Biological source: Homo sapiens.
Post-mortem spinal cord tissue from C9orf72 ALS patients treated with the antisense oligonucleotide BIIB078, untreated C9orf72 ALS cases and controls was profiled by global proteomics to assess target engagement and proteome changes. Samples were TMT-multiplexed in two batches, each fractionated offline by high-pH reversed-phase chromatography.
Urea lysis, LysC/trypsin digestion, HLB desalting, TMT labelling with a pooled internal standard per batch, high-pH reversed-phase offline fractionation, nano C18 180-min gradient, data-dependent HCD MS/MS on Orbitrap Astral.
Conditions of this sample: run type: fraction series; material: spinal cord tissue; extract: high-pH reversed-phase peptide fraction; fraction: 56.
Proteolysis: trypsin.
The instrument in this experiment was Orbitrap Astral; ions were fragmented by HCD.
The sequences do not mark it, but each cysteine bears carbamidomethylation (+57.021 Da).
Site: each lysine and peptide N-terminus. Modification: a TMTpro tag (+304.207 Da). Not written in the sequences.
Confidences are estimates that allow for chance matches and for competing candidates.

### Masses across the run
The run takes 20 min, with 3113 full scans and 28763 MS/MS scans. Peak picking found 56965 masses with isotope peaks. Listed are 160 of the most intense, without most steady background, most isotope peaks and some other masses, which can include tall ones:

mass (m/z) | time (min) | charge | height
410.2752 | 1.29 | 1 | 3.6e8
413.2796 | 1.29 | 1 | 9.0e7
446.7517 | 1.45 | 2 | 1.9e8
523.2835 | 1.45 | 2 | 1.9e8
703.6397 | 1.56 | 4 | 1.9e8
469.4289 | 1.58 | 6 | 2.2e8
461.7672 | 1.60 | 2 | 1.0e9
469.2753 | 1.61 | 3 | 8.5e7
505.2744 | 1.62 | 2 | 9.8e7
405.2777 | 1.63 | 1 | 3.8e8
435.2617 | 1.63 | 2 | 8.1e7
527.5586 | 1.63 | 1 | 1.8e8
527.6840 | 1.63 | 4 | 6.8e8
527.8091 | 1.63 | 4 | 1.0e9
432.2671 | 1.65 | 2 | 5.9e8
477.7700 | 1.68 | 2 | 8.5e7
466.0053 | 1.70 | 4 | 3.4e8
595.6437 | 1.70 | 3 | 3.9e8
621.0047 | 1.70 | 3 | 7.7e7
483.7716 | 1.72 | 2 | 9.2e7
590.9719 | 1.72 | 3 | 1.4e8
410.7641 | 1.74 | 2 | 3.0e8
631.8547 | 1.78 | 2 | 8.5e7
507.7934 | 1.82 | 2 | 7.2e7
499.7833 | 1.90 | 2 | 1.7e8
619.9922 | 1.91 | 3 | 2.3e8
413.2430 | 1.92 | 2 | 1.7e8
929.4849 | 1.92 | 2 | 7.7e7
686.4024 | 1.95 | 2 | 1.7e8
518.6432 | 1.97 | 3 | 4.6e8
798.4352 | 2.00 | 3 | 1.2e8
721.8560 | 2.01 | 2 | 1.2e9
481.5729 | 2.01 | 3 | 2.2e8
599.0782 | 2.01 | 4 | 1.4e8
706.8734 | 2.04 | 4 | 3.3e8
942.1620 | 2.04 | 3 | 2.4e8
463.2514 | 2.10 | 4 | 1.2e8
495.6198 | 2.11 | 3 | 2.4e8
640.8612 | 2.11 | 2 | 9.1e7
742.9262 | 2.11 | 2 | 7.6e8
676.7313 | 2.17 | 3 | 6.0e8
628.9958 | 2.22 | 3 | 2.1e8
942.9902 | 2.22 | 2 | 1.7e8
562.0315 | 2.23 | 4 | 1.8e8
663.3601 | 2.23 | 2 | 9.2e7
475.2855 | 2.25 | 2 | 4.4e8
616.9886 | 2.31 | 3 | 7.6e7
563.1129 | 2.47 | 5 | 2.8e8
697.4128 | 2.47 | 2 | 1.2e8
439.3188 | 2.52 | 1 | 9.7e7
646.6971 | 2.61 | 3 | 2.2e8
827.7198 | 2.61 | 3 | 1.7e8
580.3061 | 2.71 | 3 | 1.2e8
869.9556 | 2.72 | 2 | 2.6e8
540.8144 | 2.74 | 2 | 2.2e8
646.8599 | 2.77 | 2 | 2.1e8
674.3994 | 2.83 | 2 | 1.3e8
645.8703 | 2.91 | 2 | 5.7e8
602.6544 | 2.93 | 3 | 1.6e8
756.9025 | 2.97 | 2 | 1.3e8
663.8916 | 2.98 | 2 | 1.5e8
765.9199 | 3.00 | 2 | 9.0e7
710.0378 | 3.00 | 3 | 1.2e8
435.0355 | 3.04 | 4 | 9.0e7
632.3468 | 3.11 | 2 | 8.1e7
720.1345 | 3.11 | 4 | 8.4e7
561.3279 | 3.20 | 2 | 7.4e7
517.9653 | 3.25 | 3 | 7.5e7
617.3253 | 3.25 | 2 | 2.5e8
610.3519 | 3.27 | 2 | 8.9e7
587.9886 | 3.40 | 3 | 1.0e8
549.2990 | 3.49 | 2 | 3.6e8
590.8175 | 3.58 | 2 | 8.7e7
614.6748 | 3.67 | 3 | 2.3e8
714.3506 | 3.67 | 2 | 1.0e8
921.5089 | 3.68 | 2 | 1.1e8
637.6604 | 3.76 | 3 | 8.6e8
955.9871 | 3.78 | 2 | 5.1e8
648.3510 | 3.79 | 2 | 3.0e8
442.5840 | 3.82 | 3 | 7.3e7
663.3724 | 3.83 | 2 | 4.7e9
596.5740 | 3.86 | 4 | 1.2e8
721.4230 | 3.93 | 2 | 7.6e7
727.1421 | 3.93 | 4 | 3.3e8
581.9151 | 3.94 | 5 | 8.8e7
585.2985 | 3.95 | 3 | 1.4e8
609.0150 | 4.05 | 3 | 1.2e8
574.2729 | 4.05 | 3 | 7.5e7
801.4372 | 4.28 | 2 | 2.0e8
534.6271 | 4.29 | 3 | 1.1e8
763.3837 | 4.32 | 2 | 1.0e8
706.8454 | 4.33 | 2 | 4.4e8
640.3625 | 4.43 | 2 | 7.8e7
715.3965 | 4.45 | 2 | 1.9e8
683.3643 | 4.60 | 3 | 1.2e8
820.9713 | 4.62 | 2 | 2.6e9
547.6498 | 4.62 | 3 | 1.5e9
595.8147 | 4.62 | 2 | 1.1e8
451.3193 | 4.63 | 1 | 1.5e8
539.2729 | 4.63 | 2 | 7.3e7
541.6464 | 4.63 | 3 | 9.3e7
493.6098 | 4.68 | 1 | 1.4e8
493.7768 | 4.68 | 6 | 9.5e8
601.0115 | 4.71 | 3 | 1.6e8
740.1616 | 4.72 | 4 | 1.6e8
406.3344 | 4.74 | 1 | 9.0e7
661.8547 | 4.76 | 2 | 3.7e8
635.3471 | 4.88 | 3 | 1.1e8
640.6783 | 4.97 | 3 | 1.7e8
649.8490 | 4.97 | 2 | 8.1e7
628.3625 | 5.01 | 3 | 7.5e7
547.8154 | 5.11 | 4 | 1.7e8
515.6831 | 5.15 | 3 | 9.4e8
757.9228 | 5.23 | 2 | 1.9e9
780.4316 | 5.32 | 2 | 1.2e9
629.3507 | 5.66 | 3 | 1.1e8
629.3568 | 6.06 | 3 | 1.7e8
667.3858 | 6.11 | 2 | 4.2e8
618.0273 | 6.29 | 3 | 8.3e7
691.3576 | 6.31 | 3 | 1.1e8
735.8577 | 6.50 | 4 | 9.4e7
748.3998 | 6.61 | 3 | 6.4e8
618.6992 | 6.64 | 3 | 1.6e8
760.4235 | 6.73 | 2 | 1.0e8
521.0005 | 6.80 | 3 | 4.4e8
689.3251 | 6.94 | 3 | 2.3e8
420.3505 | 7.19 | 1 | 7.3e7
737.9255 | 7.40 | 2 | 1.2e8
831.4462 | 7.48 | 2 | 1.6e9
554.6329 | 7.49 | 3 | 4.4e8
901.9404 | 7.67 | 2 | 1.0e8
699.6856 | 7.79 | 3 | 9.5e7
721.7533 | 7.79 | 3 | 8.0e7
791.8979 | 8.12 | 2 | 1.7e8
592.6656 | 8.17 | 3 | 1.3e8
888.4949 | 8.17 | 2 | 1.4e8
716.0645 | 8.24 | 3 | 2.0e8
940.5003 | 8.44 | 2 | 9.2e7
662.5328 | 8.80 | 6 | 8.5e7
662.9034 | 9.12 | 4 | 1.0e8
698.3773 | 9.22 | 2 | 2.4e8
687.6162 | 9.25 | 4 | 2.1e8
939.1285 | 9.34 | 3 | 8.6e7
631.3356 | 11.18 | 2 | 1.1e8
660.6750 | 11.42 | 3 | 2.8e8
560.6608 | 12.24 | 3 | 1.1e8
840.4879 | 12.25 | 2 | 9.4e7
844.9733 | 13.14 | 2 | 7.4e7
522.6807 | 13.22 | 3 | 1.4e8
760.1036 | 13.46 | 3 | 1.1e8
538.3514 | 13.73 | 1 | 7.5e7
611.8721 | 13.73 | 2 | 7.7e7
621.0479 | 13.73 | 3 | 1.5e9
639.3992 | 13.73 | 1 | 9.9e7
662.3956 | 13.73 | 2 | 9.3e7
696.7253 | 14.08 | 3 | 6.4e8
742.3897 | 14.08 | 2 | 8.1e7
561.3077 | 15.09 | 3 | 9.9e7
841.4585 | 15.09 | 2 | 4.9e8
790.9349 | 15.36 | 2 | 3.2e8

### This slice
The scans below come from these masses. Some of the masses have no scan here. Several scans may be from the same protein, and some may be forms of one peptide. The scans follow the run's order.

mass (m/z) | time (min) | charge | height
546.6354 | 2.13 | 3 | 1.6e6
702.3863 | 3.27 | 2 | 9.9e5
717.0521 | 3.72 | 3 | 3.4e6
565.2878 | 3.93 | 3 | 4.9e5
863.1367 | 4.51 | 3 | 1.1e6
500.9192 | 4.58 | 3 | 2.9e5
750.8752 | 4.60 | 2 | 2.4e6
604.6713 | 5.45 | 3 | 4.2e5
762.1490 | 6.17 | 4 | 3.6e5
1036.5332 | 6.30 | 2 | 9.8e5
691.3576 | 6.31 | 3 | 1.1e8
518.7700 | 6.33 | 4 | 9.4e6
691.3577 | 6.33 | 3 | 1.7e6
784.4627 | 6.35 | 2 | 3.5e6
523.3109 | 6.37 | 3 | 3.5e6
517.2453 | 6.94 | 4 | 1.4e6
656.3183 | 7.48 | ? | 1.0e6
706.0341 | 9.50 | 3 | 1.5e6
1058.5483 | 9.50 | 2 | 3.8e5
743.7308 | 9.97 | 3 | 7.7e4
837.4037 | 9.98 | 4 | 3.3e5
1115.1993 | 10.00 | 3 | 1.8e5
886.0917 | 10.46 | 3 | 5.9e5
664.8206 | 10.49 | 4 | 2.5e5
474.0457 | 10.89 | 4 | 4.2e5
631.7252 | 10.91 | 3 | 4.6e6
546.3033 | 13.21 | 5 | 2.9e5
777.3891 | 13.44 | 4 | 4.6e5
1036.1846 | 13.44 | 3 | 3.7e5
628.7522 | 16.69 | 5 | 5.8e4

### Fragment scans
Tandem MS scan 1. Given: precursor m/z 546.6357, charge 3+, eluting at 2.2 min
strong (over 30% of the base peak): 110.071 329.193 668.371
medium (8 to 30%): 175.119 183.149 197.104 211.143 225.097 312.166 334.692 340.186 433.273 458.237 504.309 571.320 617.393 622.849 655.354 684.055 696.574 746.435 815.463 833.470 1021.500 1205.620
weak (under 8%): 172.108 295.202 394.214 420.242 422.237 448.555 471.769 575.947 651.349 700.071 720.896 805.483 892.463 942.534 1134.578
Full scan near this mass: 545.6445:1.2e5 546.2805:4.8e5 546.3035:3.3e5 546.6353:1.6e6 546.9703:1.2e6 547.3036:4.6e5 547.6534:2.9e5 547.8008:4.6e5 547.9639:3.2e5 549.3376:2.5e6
Assignments: 175.119 -> y1, 329.193 -> y3, 458.237 -> y4, 571.320 -> y5, 668.371 -> y6, 334.692 -> y6++, 892.463 -> y8, 1021.500 -> y9, 1134.578 -> y10, 1205.620 -> y11, 433.273 -> b1, 504.309 -> b2, 617.393 -> b3, 746.435 -> b4, 833.470 -> b5, 655.354 -> b9++, 312.166 -> y3-NH3, 651.349 -> y6-NH3, 394.214 -> y7-H2O++, 815.463 -> b5-H2O, 183.149 -> PL-CO internal, 197.104 -> SH-CO internal, 211.143 -> PL internal, 225.097 -> SH internal, 340.186 -> PLE internal, 110.071 -> immonium H
Sequence: QALESHPLEPGR (prob. 99%)
Source protein: 1-phosphatidylinositol 4,5-bisphosphate phosphodiesterase beta-4 (PLCB4, Q15147)

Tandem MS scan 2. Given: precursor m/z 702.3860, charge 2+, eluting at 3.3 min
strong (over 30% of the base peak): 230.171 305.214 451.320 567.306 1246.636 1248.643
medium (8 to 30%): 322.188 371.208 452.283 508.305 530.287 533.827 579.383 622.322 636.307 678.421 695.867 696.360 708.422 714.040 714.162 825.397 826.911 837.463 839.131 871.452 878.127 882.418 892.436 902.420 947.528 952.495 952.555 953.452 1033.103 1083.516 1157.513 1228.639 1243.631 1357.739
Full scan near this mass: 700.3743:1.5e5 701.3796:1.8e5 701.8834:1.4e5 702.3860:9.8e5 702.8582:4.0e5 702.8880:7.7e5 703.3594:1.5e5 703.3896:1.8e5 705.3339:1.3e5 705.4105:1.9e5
Assignments: 451.320 -> y1, 579.383 -> y3, 708.422 -> y4, 837.463 -> y5, 952.495 -> y6, 452.283 -> b1, 567.306 -> b2, 696.360 -> b3, 825.397 -> b4, 882.418 -> b5, 953.452 -> b6, 305.214 -> intact tag
Sequence: FDEEGAK (prob. 99%)
Source protein: Phosphoglycerate kinase 1 (PGK1, P00558) (or a close relative)

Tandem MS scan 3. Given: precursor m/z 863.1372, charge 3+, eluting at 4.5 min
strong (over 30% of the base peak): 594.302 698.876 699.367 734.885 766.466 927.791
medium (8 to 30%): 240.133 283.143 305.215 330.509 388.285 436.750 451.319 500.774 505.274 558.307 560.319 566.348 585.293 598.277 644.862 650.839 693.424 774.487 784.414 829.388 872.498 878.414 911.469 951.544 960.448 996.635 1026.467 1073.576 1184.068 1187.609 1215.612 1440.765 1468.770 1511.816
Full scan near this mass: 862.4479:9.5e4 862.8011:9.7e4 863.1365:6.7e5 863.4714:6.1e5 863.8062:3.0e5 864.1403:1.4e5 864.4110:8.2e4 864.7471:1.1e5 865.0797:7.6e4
Assignments: 451.319 -> y1, 566.348 -> y2, 766.466 -> y4, 951.544 -> y6, 560.319 -> y8++, 872.498 -> b5, 436.750 -> b5++, 1187.609 -> b8, 594.302 -> b8++, 650.839 -> b9++, 699.367 -> b10++, 1468.770 -> b11, 734.885 -> b11++, 911.469 -> b15++, 585.293 -> b8-H2O++, 240.133 -> PAA internal, 305.215 -> intact tag
Sequence: QRPADAEDLPAAPGQSIDK (prob. 98%)
Source protein: eEF1A lysine and N-terminal methyltransferase (METTL13, Q8N6R0)

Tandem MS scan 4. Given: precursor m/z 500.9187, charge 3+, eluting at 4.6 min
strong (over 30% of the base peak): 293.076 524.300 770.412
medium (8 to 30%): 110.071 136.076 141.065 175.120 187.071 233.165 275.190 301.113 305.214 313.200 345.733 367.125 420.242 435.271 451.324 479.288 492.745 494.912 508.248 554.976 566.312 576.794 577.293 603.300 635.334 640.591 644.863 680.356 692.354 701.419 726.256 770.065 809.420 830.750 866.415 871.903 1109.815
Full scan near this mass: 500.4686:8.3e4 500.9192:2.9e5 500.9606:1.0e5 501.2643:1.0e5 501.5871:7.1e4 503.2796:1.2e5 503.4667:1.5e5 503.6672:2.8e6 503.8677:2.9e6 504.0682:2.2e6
Assignments: 175.120 -> y1, 435.271 -> y3, 566.312 -> y4, 680.356 -> y5, 866.415 -> y7, 420.242 -> b1, 635.334 -> b3, 692.354 -> b4, 494.912 -> precursor-H2O+++, 301.113 -> GEN internal, 305.214 -> intact tag
Sequence: DSQGENMFLR (prob. 99%)
Source protein: Nuclear pore complex protein Nup93 (NUP93, Q8N1F7)

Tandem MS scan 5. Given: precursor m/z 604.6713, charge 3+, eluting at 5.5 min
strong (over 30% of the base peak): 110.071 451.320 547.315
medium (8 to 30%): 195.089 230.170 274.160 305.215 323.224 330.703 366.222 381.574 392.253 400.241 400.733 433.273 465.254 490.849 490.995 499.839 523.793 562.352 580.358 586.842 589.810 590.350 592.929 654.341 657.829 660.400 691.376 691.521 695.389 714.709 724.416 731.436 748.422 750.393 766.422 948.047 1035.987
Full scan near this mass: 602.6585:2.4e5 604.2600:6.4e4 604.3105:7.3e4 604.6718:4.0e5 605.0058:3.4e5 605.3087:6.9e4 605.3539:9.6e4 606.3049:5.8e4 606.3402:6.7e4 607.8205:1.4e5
Assignments: 451.320 -> y1, 580.358 -> y2, 695.389 -> y3, 766.422 -> y4, 433.273 -> b2, 547.315 -> b3, 660.400 -> b4, 731.436 -> b5, 562.352 -> y2-H2O, 748.422 -> y4-H2O, 305.215 -> intact tag
Sequence: GANIASEVADEK (prob. 99%)
Source protein: Glycerol-3-phosphate dehydrogenase [NAD(+)], cytoplasmic (GPD1, P21695)

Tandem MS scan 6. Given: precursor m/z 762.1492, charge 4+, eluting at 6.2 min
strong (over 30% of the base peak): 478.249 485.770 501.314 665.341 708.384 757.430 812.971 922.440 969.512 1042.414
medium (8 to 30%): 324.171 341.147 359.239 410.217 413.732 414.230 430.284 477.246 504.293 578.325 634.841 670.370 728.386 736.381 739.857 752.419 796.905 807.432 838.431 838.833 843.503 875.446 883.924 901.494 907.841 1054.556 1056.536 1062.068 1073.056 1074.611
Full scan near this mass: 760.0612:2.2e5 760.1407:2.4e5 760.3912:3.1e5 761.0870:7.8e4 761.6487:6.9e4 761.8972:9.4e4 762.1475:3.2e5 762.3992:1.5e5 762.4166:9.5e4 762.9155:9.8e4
Assignments: 359.239 -> y3, 430.284 -> y4, 501.314 -> y5, 757.430 -> y7, 969.512 -> y9, 1056.536 -> y10, 1062.068 -> y20++, 708.384 -> y20+++, 665.341 -> b4, 736.381 -> b5, 922.440 -> b7, 739.857 -> b12++, 341.147 -> PDQ internal, 504.293 -> PHIVG internal, 670.370 -> PPQPHI internal
Sequence: DSTGAADPPQPHIVGIQSPDQQAALAR isolated at M+1 (prob. 90%)
Source protein: Evolutionarily conserved signaling intermediate in Toll pathway, mitochondrial (ECSIT, Q9BQ95)

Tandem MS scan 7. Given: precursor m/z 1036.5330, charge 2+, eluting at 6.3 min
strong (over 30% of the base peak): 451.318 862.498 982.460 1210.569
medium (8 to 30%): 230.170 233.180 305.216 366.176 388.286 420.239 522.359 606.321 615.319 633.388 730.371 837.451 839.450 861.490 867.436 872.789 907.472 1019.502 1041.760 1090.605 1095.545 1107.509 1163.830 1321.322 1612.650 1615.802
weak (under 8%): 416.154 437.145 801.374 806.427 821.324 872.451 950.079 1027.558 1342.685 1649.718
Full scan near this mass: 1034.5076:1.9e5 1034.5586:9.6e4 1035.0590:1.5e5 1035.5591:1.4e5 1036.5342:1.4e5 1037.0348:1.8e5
Assignments: 451.318 -> y1, 522.359 -> y2, 862.498 -> y5, 1090.605 -> y7, 1342.685 -> y9, 420.239 -> b1, 730.371 -> b3, 867.436 -> b4, 982.460 -> b5, 1095.545 -> b6, 1210.569 -> b7, 633.388 -> y3-H2O, 366.176 -> HDL internal, 416.154 -> YHD internal, 305.216 -> intact tag
Sequence: DFYHDLDPNEAK (prob. 99%)
Source protein: Heat shock 70 kDa protein 12A (HSPA12A, O43301)

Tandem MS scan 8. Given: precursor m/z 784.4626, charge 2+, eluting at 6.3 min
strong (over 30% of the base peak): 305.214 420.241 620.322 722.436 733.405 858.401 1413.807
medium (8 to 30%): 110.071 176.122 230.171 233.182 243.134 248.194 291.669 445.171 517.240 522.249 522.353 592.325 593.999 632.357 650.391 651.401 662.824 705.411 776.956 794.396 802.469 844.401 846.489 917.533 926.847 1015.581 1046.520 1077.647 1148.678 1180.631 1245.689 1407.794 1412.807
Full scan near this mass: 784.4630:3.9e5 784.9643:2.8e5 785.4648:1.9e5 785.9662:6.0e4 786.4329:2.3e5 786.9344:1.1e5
Assignments: 522.353 -> y2, 651.401 -> y3, 722.436 -> y4, 1077.647 -> y7, 1148.678 -> y8, 420.241 -> b1, 620.322 -> b3, 733.405 -> b4, 846.489 -> b5, 917.533 -> b6, 705.411 -> y4-NH3, 592.325 -> a3, 243.134 -> EL internal, 305.214 -> intact tag
Sequence: DAELIAEAK (prob. 99%)
Source protein: Dystrophin (DMD, P11532)

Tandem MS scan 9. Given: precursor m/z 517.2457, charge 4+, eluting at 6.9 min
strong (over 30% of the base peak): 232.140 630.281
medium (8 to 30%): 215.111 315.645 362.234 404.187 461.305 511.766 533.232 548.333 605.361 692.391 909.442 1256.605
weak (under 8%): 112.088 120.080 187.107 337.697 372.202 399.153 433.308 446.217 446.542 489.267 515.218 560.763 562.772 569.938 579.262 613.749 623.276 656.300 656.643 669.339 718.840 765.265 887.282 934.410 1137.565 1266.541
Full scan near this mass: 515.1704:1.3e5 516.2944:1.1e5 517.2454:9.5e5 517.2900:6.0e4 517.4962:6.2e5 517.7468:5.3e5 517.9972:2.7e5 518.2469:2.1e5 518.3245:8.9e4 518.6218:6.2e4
Assignments: nothing assigned
Sequence: no confident match

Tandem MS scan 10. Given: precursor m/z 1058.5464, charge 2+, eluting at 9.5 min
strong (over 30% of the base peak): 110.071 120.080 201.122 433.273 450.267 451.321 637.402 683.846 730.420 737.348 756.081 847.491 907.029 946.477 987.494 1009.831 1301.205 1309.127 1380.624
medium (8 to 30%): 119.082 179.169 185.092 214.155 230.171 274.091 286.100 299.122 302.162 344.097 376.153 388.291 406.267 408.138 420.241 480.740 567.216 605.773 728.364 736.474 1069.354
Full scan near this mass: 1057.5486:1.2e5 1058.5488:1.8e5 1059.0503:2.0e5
Assignments: 451.321 -> y1, 637.402 -> y2, 736.474 -> y3, 420.241 -> b1, 737.348 -> b4, 1380.624 -> b10, 847.491 -> y4-NH3
Sequence: DADMLTGDEQVWK (prob. 90%)
Source protein: Histone-lysine N-methyltransferase SMYD3 (SMYD3, Q9H7B4)

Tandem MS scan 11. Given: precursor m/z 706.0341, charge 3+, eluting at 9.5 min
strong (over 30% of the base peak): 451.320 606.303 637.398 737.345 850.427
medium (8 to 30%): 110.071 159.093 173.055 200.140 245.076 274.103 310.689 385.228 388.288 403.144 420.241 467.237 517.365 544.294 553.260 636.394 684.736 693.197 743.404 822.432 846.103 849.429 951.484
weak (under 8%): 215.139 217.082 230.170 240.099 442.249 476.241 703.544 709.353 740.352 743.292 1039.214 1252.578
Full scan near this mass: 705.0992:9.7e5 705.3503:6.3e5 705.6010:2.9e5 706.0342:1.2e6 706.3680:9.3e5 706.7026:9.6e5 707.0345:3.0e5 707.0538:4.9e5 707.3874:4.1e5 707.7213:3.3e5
Same neutral mass as scan 10, at another charge and at about the same time. Shared peaks include scan 10's b1, b4, y1 and y2.
Assignments: 451.320 -> y1, 637.398 -> y2, 420.241 -> b1, 606.303 -> b3, 737.345 -> b4, 850.427 -> b5, 951.484 -> b6, 1252.578 -> b9, 310.689 -> y2-NH3++, 709.353 -> a4, 822.432 -> a5, 173.055 -> GD internal, 215.139 -> LT internal, 217.082 -> DE-CO internal, 245.076 -> DE internal, 274.103 -> TGD internal, 403.144 -> TGDE internal, 159.093 -> immonium W
Sequence: DADMLTGDEQVWK (prob. 99%)
Source protein: Histone-lysine N-methyltransferase SMYD3 (SMYD3, Q9H7B4)

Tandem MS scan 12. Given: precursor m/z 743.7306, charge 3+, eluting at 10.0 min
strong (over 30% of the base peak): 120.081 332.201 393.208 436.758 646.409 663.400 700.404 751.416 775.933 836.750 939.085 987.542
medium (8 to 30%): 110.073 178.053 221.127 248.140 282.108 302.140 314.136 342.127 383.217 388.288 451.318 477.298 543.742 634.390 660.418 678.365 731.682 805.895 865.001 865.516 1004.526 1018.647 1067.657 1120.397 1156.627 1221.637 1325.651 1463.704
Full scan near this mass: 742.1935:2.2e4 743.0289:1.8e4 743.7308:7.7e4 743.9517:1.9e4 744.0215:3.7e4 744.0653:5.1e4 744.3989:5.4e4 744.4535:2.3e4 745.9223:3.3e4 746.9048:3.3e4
Assignments: 451.318 -> y1, 663.400 -> y3, 332.201 -> y3++, 646.409 -> b3, 987.542 -> b6, 342.127 -> DPE internal
Sequence: LLDPEDVDTTYPDK (prob. 90%)
Source protein: Dystrophin (DMD, P11532)

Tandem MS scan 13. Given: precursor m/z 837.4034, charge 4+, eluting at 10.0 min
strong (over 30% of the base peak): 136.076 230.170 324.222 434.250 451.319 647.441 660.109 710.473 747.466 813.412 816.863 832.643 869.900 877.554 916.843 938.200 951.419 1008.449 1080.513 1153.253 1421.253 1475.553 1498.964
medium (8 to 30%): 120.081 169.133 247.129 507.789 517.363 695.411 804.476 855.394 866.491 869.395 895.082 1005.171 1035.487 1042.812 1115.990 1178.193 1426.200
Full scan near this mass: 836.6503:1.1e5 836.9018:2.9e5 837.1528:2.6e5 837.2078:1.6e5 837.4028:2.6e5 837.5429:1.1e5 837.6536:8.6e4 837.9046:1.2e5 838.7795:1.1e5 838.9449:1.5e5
Assignments: 451.319 -> y1, 647.441 -> y3, 324.222 -> y3++, 747.466 -> b4, 869.395 -> b12++, 866.491 -> b5-H2O, 136.076 -> immonium Y, 869.900 -> b12++ iso1
Sequence: TLLDHEYDDDSEYNVDSYSMPVK isolated at M+3 (prob. 60%) or another sequence or form (prob. 40%)
Source protein: Clavesin-2 (CLVS2, Q5SYC1), if the peptide is right

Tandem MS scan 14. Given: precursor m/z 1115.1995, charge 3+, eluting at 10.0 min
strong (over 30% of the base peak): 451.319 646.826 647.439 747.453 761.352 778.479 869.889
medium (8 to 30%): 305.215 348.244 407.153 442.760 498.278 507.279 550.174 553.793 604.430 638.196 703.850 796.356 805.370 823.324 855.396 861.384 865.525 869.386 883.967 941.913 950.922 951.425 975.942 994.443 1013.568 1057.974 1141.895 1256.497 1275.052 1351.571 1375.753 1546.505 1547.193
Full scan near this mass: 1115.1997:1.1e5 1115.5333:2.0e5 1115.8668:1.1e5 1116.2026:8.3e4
Assignments: 451.319 -> y1, 647.439 -> y3, 778.479 -> y4, 865.525 -> y5, 747.453 -> b4, 442.760 -> b5++, 1013.568 -> b6, 507.279 -> b6++, 703.850 -> b9++, 761.352 -> b10++, 869.386 -> b12++, 950.922 -> b13++, 498.278 -> b6-H2O++, 941.913 -> b13-H2O++, 1275.052 -> b19-NH3++, 604.430 -> a3, 407.153 -> EYN internal, 305.215 -> intact tag, 869.889 -> b12++ iso1, 951.425 -> b13++ iso1
Sequence: TLLDHEYDDDSEYNVDSYSMPVK (prob. 99%)
Source protein: Clavesin-2 (CLVS2, Q5SYC1)

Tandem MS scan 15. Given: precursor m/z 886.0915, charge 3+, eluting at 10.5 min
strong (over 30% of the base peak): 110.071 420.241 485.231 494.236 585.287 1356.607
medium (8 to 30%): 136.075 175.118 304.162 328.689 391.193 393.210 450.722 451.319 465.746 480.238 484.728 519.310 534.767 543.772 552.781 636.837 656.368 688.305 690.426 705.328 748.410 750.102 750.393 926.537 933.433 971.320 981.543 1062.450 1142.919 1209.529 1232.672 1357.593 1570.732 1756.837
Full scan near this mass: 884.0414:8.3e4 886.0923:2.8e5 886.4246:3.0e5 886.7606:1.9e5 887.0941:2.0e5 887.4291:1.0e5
Assignments: 175.118 -> y1, 304.162 -> y2, 391.193 -> y3, 705.328 -> y5, 933.433 -> y7, 1062.450 -> y8, 1209.529 -> y9, 1356.607 -> y10, 1570.732 -> y12, 1756.837 -> y14, 420.241 -> b1, 519.310 -> b2, 656.368 -> b3, 328.689 -> b3++, 393.210 -> b4++, 450.722 -> b5++, 494.236 -> b6++, 543.772 -> b7++, 688.305 -> y5-NH3, 485.231 -> b6-H2O++, 534.767 -> b7-H2O++, 585.287 -> b8-H2O++, 110.071 -> immonium H
Sequence: DVHEDSVTIFFENNWQSER (prob. 99%)
Source protein: RNA-binding protein FXR2 (FXR2, P51116)

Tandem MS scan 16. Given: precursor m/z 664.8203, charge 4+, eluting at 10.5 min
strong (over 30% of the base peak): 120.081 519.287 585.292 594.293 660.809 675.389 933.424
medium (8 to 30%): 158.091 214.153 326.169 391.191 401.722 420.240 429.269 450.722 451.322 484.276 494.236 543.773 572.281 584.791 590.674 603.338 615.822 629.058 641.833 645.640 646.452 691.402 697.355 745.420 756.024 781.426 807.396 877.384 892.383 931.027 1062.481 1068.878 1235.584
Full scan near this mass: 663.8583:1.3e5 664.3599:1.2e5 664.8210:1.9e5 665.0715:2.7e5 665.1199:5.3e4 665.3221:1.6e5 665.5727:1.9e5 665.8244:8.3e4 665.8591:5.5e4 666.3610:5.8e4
The same neutral mass as scan 15, in a different charge state and at about the same time. Shared peaks include that scan's b1, b5++, b6++, b7++, y3 and y7.
Assignments: 391.191 -> y3, 933.424 -> y7, 420.240 -> b1, 450.722 -> b5++, 494.236 -> b6++, 543.773 -> b7++, 594.293 -> b8++, 158.091 -> y1-NH3, 585.292 -> b8-H2O++, 641.833 -> b9-H2O++, 120.081 -> immonium F
Sequence: DVHEDSVTIFFENNWQSER (prob. 90%)
Source protein: RNA-binding protein FXR2 (FXR2, P51116)

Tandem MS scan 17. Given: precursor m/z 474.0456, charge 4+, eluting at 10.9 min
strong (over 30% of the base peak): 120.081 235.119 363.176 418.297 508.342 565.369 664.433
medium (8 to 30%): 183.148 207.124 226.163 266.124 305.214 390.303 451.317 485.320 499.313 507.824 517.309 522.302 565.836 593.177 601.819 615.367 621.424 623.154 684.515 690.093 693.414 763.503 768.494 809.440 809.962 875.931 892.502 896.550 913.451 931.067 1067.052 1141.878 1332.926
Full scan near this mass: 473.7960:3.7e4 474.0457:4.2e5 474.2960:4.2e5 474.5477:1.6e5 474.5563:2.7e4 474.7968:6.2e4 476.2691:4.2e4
Assignments: 451.317 -> y1, 226.163 -> y1++, 508.342 -> y2, 621.424 -> y3, 768.494 -> y4, 896.550 -> y5, 517.309 -> y6++, 565.836 -> y7++, 615.367 -> y8++, 418.297 -> b1, 565.369 -> b2, 664.433 -> b3, 763.503 -> b4, 499.313 -> b6++, 693.414 -> b9++, 390.303 -> a1, 207.124 -> PH-CO internal, 235.119 -> PH internal, 266.124 -> HQ internal, 363.176 -> PHQ internal, 120.081 -> immonium F, 305.214 -> intact tag
Sequence: IFVVPHQFIGK (prob. 99%)
Source protein: Glycerol-3-phosphate dehydrogenase [NAD(+)], cytoplasmic (GPD1, P21695)

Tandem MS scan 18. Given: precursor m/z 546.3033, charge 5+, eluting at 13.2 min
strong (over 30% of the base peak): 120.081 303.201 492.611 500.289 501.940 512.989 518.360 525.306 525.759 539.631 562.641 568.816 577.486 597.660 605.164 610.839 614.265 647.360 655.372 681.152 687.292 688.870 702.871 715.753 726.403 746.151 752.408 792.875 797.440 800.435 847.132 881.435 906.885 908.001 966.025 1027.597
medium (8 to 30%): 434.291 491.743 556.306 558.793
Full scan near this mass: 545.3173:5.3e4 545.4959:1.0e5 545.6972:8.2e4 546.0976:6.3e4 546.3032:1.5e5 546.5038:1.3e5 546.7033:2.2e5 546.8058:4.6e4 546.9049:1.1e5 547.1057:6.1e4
Assignments: 556.306 -> y4, 655.372 -> y5, 726.403 -> y6, 797.440 -> y7, 568.816 -> b7++, 702.871 -> b9++, 752.408 -> b10++, 501.940 -> b10+++, 539.631 -> b11+++, 966.025 -> b14++, 800.435 -> b11-NH3++, 518.360 -> a2
Sequence: QINHPELHMVLSNLAAVLMHR (prob. 90%)
Source protein: Tetratricopeptide repeat protein 19, mitochondrial (TTC19, Q6DKK2)

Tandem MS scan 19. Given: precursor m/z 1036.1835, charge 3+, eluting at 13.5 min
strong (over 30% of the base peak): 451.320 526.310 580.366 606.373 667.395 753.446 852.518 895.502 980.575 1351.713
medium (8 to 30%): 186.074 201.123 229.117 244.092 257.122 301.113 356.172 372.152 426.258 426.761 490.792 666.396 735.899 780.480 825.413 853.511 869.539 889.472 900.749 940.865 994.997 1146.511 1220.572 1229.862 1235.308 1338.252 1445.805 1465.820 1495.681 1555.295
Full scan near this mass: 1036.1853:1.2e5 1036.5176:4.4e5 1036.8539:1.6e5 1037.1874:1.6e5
Assignments: 451.320 -> y1, 580.366 -> y2, 667.395 -> y3, 780.480 -> y4, 895.502 -> y5, 606.373 -> b3, 753.446 -> b4, 852.518 -> b5, 980.575 -> b6, 1351.713 -> b10, 1495.681 -> y10-H2O, 201.123 -> IS internal, 229.117 -> DL internal, 244.092 -> QD internal, 301.113 -> GQD internal, 372.152 -> AGQD internal
Sequence: SLTFVQAGQDLEENMDEDISEK (prob. 90%)
Source protein: NudC domain-containing protein 1 (NUDCD1, Q96RS6)

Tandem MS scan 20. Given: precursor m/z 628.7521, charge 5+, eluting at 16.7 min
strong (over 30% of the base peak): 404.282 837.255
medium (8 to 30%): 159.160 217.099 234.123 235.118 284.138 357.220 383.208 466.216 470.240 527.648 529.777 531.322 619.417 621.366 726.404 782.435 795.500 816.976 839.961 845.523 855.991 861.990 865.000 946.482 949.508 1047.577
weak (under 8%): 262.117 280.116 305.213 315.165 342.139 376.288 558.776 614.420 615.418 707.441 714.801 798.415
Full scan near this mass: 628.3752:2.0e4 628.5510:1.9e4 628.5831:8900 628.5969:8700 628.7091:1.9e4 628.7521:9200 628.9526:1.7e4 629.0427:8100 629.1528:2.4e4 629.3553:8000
Assignments: 949.508 -> y18++, 404.282 -> b1, 614.420 -> b3, 376.288 -> a1, 305.213 -> intact tag, 615.418 -> b3 iso1
Sequence: VPIPWVSGTSASTPVFGGILSLINEHR isolated at M+1 (prob. 60%) or another sequence or form (prob. 40%)
Source protein: Tripeptidyl-peptidase 1 (TPP1, O14773), if the peptide is right

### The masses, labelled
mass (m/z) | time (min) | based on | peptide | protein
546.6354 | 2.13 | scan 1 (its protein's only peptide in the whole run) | QALESHPLEPGR | PLCB4 (rests on one peptide)
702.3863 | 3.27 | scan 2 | FDEEGAK | PGK1 (or a close relative)
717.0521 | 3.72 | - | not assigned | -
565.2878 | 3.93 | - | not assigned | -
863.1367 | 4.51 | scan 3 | QRPADAEDLPAAPGQSIDK | METTL13
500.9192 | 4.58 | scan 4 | DSQGENMFLR | NUP93
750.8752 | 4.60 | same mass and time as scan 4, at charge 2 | DSQGENMFLR | NUP93
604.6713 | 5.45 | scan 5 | GANIASEVADEK | GPD1
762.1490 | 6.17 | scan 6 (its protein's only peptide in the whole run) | DSTGAADPPQPHIVGIQSPDQQAALAR isolated at M+1 | ECSIT (rests on one peptide)
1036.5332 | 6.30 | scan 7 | DFYHDLDPNEAK | HSPA12A
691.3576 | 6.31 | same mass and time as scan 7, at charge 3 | DFYHDLDPNEAK | HSPA12A
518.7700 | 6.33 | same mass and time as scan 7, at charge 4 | DFYHDLDPNEAK | HSPA12A
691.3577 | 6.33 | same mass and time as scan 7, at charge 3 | DFYHDLDPNEAK | HSPA12A
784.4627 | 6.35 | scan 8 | DAELIAEAK | DMD
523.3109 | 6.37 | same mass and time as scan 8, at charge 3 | DAELIAEAK | DMD
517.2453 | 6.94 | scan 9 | not assigned | -
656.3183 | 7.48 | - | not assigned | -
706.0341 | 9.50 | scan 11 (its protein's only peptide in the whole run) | DADMLTGDEQVWK | SMYD3 (rests on one peptide)
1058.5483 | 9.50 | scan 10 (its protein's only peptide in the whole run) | DADMLTGDEQVWK | SMYD3 (rests on one peptide)
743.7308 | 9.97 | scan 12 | LLDPEDVDTTYPDK | DMD
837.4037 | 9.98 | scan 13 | TLLDHEYDDDSEYNVDSYSMPVK isolated at M+3 (uncertain) | CLVS2, if the peptide is right
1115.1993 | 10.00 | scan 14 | TLLDHEYDDDSEYNVDSYSMPVK | CLVS2
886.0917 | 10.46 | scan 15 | DVHEDSVTIFFENNWQSER | FXR2
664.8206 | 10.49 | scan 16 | DVHEDSVTIFFENNWQSER | FXR2
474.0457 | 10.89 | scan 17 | IFVVPHQFIGK | GPD1
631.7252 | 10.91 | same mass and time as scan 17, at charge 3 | IFVVPHQFIGK | GPD1
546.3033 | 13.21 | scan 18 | QINHPELHMVLSNLAAVLMHR | TTC19
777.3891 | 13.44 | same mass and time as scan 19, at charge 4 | SLTFVQAGQDLEENMDEDISEK | NUDCD1
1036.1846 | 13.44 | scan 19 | SLTFVQAGQDLEENMDEDISEK | NUDCD1
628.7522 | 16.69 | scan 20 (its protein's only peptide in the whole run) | VPIPWVSGTSASTPVFGGILSLINEHR isolated at M+1 (uncertain) | TPP1, if the peptide is right (rests on one peptide)

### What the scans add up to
- Scans 5 and 17: 2 peptides of Glycerol-3-phosphate dehydrogenase [NAD(+)], cytoplasmic (GPD1, P21695). These scans cover residues 90-100 and 149-160 of its 349 residues.
- Scans 8 and 12: 2 peptides of Dystrophin (DMD, P11532). These scans cover residues 212-225 and 3555-3563 of its 3685 residues.